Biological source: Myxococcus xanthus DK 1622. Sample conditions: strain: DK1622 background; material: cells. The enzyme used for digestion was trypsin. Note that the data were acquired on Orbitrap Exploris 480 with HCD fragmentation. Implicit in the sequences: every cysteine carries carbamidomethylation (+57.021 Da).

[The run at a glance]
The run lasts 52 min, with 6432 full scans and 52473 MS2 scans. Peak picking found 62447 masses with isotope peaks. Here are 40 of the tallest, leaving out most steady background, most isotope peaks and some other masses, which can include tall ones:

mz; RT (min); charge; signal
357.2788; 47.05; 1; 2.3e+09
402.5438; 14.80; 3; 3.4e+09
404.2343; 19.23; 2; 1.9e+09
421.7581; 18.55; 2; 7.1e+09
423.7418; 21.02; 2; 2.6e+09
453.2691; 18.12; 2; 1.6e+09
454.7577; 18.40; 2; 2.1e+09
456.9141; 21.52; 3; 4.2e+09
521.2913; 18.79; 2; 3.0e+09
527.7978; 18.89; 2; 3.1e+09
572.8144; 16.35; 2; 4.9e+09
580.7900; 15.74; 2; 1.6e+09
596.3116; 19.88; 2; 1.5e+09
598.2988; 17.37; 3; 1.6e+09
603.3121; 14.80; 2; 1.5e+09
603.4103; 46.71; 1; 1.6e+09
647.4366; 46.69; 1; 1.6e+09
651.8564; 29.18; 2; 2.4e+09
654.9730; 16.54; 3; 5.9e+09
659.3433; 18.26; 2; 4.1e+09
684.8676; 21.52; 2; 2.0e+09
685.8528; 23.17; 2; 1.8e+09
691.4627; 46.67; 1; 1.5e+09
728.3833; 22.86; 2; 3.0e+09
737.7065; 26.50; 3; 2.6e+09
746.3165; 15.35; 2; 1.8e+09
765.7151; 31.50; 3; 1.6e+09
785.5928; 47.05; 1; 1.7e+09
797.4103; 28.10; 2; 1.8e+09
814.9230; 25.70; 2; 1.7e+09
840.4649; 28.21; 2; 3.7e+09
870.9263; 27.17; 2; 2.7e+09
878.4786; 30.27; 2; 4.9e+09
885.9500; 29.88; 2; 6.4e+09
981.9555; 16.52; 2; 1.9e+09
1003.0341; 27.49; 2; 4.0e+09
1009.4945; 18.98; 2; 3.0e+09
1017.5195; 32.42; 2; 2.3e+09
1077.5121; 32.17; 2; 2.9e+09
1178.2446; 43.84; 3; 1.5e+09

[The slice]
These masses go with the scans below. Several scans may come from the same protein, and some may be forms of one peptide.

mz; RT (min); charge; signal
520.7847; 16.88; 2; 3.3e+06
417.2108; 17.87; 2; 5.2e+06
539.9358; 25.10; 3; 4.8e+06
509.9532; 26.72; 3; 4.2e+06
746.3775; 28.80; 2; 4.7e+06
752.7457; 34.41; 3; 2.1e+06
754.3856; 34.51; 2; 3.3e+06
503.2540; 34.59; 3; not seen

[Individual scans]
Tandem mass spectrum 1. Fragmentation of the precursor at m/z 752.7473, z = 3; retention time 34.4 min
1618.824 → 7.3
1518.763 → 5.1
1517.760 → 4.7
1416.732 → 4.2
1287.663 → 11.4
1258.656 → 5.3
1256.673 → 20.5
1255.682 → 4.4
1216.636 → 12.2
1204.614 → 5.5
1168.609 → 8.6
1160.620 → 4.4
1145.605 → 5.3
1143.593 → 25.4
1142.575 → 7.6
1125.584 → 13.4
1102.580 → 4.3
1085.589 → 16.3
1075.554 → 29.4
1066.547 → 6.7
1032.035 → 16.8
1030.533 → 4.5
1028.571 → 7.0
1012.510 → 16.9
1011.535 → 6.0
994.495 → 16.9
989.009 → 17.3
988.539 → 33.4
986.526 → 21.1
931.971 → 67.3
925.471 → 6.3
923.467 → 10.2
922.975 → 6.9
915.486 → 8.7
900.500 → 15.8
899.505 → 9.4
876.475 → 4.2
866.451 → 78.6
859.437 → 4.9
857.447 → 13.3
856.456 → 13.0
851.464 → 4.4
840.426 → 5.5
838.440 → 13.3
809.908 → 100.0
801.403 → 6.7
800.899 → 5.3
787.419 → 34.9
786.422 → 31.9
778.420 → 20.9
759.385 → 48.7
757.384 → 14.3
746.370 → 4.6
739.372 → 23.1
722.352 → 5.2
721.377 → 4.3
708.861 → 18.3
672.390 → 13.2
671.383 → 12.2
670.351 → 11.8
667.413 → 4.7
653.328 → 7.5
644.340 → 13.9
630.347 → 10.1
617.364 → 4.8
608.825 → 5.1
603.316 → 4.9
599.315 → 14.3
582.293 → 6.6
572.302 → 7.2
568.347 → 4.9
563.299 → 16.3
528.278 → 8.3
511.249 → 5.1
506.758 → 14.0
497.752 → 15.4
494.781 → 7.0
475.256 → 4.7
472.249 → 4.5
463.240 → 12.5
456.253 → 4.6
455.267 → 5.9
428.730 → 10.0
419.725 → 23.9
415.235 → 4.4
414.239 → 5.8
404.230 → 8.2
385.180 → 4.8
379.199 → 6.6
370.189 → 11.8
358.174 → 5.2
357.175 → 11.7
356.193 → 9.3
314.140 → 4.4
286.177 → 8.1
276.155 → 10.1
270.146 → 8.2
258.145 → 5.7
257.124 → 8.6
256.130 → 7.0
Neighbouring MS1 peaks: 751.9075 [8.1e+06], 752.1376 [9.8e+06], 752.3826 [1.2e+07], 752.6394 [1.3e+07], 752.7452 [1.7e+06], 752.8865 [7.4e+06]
Call: GAGAVVLVVDSQGNPIGQALYAR at M+1 [0.80]
Protein: RlmI-like PUA domain-containing protein (MXAN_1988, Q1DAV0), if the peptide is right
Labelled peaks:
257.124,b4
356.193,b5
455.267,b6
494.781,y9++
568.347,b7
644.340,y12++
667.413,b8
778.420,y7
988.539,y9
1085.589,y10-NH3
1102.580,y10
1142.575,y11-NH3
1287.663,y12

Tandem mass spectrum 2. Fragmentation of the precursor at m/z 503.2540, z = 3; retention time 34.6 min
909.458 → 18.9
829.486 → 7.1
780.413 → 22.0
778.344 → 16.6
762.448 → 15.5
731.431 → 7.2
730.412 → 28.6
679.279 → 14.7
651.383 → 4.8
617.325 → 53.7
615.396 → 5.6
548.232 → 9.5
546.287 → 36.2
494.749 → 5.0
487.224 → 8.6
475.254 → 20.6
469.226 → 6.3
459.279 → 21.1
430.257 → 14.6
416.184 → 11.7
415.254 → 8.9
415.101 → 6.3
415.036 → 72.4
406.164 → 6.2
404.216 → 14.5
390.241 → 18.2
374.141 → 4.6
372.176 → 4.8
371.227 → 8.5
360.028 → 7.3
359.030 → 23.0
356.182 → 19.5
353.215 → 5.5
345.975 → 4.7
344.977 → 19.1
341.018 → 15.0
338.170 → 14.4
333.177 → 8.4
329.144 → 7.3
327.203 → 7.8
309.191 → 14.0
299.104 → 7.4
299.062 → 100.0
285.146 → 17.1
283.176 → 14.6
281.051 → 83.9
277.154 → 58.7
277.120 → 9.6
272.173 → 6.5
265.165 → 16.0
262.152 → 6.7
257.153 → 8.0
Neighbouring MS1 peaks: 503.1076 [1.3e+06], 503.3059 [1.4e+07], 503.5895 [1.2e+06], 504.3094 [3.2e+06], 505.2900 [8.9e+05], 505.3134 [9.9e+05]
Call: AAFEEMVLAAAADAK [0.99]
Protein: RlmI-like PUA domain-containing protein (MXAN_1988, Q1DAV0)
Labelled peaks:
262.152,a3
327.203,int LAAA
329.144,int AAAD
333.177,y3
404.216,y4
406.164,int FEE
475.254,y5
546.287,y6
548.232,b5
617.325,y7
679.279,b6
730.412,y8
778.344,b7
829.486,y9

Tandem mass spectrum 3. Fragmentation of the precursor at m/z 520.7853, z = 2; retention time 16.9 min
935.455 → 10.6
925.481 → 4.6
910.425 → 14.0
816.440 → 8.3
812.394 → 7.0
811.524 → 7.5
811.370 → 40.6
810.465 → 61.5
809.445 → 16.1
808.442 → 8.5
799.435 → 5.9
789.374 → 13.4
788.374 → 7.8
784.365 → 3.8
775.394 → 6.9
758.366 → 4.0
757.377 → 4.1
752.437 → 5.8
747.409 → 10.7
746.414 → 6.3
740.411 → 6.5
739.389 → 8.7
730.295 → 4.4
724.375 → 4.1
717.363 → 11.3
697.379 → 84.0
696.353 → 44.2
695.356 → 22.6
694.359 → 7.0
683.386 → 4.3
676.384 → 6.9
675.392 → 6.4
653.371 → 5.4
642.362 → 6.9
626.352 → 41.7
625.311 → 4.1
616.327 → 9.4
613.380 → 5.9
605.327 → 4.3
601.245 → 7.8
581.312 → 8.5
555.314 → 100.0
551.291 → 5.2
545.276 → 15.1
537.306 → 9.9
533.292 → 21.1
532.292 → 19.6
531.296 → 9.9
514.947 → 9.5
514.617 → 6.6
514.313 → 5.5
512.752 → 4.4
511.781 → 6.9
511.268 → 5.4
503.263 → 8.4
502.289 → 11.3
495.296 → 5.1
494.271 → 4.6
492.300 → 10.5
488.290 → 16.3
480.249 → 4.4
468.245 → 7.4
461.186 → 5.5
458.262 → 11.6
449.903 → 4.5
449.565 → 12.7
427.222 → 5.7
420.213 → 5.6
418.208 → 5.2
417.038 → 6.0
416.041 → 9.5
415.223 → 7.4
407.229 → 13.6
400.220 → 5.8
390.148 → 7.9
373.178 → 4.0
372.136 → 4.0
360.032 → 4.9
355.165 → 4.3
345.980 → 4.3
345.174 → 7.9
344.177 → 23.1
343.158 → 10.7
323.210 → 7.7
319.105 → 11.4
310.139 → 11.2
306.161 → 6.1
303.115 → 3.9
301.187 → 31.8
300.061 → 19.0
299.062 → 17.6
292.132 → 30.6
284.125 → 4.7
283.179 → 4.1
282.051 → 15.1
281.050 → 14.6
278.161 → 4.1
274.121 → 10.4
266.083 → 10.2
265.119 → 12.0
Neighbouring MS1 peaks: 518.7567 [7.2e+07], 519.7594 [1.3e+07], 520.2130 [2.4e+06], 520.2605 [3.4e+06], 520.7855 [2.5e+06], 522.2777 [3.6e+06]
Call: TEIAAPPDVK [0.99]
Protein: RlmI-like PUA domain-containing protein (MXAN_1988, Q1DAV0)
Labelled peaks:
278.161,y5++
310.139,int PPD
344.177,b3
415.223,b4
458.262,y4
468.245,b5-H2O
511.781,prec-H2O++
537.306,y5-H2O
555.314,y5
626.352,y6
697.379,y7
810.465,y8

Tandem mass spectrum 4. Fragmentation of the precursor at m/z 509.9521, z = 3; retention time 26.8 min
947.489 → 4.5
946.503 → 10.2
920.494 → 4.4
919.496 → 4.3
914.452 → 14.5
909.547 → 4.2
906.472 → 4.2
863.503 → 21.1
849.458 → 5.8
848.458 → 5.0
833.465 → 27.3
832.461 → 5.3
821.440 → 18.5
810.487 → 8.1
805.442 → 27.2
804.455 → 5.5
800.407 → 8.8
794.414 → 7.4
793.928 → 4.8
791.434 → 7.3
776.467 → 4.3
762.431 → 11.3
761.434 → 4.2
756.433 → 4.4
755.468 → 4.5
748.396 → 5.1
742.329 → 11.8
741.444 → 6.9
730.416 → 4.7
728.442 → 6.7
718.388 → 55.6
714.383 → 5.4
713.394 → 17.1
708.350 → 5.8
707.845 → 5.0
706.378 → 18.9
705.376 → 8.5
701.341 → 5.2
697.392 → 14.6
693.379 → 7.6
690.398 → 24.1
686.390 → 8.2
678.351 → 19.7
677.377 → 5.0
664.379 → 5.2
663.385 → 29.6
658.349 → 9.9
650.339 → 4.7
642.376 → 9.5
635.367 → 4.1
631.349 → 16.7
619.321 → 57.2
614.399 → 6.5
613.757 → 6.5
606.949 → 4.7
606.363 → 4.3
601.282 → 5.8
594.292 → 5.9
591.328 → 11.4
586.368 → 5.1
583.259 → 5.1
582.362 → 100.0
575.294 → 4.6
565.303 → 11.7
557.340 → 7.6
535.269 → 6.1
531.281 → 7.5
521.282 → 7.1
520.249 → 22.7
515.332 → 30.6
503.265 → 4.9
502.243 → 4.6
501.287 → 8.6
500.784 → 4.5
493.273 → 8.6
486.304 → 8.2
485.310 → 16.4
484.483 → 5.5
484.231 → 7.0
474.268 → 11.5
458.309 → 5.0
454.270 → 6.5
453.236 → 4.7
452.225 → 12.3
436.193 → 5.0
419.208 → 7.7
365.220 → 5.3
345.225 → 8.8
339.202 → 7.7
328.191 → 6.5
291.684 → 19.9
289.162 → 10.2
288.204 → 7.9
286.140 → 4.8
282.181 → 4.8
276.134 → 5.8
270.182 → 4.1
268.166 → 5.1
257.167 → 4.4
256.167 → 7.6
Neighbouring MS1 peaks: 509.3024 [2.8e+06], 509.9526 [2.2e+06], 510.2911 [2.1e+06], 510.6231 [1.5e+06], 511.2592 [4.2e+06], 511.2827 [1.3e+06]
Call: RFDTVVLDPPGLAK [0.90]
Protein: RlmI-like PUA domain-containing protein (MXAN_1988, Q1DAV0)
Labelled peaks:
268.166,int PGL
291.684,y6++
339.202,int PGLA
365.220,int PPGL
419.208,b3
485.310,y5
502.243,b4-H2O
520.249,b4
582.362,y6
591.328,a5
619.321,b5
677.377,y13-H2O++
686.390,y13++
690.398,a6
697.392,y7
718.388,b6
810.487,y8
909.547,y9
946.503,b8
Likely co-fragmented peptide: GVSLGIAFQK/2 at m/z 510.30, with y5 606.363, y6 663.385, y7 776.467, y8 863.503

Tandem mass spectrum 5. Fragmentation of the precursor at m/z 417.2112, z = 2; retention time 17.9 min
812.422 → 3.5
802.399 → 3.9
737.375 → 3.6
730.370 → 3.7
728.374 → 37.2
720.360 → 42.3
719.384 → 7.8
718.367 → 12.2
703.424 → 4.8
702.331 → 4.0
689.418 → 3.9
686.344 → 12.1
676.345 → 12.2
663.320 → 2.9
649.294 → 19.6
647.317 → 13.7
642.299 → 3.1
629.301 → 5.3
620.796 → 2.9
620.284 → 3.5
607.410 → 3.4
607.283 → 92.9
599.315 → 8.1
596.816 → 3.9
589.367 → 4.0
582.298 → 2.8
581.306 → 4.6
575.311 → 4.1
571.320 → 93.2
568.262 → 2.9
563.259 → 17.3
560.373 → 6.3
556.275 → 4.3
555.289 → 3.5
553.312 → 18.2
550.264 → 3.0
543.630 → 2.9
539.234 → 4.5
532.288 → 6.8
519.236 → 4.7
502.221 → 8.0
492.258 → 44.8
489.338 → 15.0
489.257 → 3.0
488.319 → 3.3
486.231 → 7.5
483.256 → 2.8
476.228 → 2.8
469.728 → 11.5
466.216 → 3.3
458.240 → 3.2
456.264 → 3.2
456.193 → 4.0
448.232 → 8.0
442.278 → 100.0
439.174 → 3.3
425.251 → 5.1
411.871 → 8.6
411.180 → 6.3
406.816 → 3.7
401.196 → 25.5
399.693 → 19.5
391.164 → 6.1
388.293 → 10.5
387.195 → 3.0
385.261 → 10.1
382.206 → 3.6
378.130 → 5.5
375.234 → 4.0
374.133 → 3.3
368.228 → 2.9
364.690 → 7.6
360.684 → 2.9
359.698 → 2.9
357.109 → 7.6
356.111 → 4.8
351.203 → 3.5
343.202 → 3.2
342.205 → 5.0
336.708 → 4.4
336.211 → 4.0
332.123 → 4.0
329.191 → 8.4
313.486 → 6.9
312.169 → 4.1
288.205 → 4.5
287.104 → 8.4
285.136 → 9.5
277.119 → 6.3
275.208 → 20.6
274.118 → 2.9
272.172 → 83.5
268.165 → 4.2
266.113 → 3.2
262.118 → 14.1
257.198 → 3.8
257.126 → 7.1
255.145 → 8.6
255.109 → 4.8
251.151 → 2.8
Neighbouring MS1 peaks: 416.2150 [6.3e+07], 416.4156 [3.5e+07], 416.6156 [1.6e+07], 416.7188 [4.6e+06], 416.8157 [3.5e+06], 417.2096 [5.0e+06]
Call: DFEGLPR [0.90]
Protein: RlmI-like PUA domain-containing protein (MXAN_1988, Q1DAV0)
Labelled peaks:
255.145,y2-NH3
268.165,int GLP
272.172,y2
359.698,y6++
368.228,y3-NH3
374.133,b3-H2O
425.251,y4-NH3
442.278,y4
553.312,y5-H2O
571.320,y5
Likely co-fragmented peptide: MGNFHVSIKEEDEATLKK/5 at m/z 416.01, with y2 275.208, y3 388.293, y4 489.338, y5 560.373, y6 689.418

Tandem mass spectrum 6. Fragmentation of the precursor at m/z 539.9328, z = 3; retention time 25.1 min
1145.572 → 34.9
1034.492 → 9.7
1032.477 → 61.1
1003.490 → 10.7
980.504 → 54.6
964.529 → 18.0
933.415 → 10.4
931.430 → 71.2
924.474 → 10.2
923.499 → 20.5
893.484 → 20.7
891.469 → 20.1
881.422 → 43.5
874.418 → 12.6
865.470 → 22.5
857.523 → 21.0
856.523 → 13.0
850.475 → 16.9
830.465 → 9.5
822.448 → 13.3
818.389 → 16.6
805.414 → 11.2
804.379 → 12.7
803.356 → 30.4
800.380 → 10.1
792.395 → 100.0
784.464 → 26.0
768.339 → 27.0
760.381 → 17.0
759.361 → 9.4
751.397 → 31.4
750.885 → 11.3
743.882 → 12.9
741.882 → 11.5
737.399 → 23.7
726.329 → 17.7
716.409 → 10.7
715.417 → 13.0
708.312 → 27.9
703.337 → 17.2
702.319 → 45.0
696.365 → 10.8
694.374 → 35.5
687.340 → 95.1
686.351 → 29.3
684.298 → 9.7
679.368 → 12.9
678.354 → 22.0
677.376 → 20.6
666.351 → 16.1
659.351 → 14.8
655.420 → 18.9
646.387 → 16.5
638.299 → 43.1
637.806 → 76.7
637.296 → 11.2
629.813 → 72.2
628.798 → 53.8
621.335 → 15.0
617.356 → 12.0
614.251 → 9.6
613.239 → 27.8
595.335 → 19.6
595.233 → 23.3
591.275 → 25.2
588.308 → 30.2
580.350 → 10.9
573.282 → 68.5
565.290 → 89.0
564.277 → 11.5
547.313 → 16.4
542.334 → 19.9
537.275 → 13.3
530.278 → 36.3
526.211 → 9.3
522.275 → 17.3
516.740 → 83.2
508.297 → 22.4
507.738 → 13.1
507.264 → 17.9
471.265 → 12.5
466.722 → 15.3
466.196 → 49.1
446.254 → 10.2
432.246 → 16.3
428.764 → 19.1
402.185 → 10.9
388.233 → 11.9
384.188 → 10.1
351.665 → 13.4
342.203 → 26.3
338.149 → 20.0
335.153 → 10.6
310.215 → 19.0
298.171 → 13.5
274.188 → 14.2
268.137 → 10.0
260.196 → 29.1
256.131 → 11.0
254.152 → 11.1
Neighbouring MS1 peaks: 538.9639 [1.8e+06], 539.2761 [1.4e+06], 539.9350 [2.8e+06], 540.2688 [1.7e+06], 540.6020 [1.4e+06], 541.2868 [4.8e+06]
Call: MLVELTGATHVMCR [0.99]
Protein: RlmI-like PUA domain-containing protein (MXAN_1988, Q1DAV0)
Labelled peaks:
335.153,y2
342.203,int LVE
351.665,y5++
402.185,y6++
466.196,y3
507.738,y9-H2O++
516.740,y9++
564.277,y10-H2O++
573.282,y10++
628.798,y11-H2O++
637.806,y11++
687.340,y12++
702.319,y5
743.882,y13++
803.356,y6
874.418,y7
931.430,y8
1032.477,y9
1145.572,y10

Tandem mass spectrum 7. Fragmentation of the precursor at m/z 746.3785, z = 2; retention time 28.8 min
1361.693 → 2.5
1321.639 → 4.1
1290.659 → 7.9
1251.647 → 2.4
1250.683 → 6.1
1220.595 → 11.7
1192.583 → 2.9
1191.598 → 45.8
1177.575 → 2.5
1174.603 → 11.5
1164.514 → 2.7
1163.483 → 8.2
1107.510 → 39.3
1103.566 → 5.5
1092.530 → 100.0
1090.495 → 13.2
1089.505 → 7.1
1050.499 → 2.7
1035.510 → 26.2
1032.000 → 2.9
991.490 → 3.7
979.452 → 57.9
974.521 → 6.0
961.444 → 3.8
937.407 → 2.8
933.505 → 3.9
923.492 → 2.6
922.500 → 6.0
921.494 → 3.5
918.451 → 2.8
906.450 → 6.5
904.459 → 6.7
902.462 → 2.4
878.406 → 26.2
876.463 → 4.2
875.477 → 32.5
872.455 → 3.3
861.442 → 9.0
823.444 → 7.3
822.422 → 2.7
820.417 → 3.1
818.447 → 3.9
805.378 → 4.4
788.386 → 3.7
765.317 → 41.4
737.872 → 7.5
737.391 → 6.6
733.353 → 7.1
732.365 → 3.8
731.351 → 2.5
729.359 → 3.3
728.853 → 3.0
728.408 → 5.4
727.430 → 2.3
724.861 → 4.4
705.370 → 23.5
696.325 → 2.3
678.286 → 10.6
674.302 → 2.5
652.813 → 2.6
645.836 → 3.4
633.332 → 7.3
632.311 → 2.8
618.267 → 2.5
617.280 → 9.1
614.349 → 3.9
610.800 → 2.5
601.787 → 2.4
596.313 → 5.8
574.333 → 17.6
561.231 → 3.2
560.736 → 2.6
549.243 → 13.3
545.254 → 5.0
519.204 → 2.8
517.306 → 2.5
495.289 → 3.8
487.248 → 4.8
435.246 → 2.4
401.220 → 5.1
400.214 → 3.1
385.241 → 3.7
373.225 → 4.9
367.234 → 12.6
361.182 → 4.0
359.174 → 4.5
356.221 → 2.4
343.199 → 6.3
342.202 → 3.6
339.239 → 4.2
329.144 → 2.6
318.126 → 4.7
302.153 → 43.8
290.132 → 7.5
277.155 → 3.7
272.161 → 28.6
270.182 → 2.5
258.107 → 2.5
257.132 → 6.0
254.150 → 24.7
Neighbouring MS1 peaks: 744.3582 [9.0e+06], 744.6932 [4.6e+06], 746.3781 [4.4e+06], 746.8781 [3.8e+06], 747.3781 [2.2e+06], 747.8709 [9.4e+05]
Call: GLTLQTLSEGMDAR [0.99]
Protein: RlmI-like PUA domain-containing protein (MXAN_1988, Q1DAV0)
Labelled peaks:
254.150,b3-H2O
272.161,b3
343.199,int TLQ
361.182,y3
367.234,b4-H2O
385.241,b4
495.289,b5-H2O
545.254,y10-H2O++
549.243,y5
601.787,y11-H2O++
610.800,y11++
614.349,b6
652.813,y12-NH3++
678.286,y6
727.430,b7
737.872,prec-NH3++
765.317,y7
878.406,y8
961.444,y9-H2O
979.452,y9
1089.505,y10-H2O
1107.510,y10
1220.595,y11
1321.639,y12

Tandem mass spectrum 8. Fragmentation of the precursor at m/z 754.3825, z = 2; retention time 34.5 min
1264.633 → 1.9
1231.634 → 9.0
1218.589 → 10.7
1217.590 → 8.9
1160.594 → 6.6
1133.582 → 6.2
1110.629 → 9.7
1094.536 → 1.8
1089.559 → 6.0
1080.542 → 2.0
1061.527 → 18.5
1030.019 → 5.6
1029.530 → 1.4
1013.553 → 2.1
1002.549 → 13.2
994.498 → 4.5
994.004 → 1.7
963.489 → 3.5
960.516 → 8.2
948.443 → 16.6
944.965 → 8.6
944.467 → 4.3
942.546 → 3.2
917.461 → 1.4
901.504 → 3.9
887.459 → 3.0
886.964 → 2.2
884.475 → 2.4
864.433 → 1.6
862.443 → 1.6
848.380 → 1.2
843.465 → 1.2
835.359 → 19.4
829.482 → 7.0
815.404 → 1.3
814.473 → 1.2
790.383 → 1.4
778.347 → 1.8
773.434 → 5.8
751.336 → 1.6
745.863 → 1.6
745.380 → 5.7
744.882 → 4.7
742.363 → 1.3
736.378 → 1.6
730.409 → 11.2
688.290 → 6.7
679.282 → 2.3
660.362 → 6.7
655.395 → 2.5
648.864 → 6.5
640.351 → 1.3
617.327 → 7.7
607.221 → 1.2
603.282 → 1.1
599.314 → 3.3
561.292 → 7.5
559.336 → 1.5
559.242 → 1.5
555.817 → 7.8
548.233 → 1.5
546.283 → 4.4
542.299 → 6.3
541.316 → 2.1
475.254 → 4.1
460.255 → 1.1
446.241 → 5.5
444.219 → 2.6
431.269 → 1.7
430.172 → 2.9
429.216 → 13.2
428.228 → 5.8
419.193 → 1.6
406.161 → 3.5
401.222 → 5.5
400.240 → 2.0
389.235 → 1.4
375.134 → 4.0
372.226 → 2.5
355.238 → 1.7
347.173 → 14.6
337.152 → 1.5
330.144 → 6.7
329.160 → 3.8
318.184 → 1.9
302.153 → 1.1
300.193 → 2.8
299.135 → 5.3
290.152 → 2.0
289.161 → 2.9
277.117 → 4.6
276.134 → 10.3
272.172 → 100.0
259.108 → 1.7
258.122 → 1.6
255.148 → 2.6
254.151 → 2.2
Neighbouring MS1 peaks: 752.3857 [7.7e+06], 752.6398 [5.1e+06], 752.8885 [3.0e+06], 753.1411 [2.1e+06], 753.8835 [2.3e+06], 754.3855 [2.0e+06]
Same neutral mass as scan 2, in a different charge state and at about the same time. The peaks in common include that scan's b5, b6, b7, y5, y6, y7, y8 and y9.
Call: AAFEEMVLAAAADAK [0.90]
Protein: RlmI-like PUA domain-containing protein (MXAN_1988, Q1DAV0)
Labelled peaks:
290.152,b3
419.193,b4
475.254,y5
546.283,y6
548.233,b5
599.314,y7-H2O
617.327,y7
679.282,b6
730.409,y8
745.380,prec-H2O++
745.863,prec-NH3++
778.347,b7
829.482,y9
944.467,b9-H2O
960.516,y10
1089.559,y11
1218.589,y12
Likely co-fragmented peptide: QFAVLLFEDGDPR/2 at m/z 753.88, with y2 272.172, b2 276.134, b3 347.173, y4 444.219, b4 446.241, y6 688.290, y7 835.359, y8 948.443, y9 1061.527, y10 1160.594, y11 1231.634

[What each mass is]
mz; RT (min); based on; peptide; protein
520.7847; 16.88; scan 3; TEIAAPPDVK; RlmI-like PUA domain-containing protein (Q1DAV0)
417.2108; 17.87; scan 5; DFEGLPR; RlmI-like PUA domain-containing protein (Q1DAV0)
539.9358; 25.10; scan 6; MLVELTGATHVMCR; RlmI-like PUA domain-containing protein (Q1DAV0)
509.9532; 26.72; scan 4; RFDTVVLDPPGLAK; RlmI-like PUA domain-containing protein (Q1DAV0)
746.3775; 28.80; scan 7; GLTLQTLSEGMDAR; RlmI-like PUA domain-containing protein (Q1DAV0)
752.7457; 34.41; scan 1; GAGAVVLVVDSQGNPIGQALYAR at M+1 (uncertain); RlmI-like PUA domain-containing protein (Q1DAV0), if the peptide is right
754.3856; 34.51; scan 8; AAFEEMVLAAAADAK; RlmI-like PUA domain-containing protein (Q1DAV0)
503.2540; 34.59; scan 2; AAFEEMVLAAAADAK; RlmI-like PUA domain-containing protein (Q1DAV0)

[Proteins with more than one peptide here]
- Scans 2, 3, 4, 5, 6, 7 and 8: 6 peptides of RlmI-like PUA domain-containing protein (MXAN_1988, Q1DAV0). These scans cover residues 33-42, 130-143, 150-163, 170-176, 295-308 and 349-363 of its 398 residues. Scan 1 may belong here too.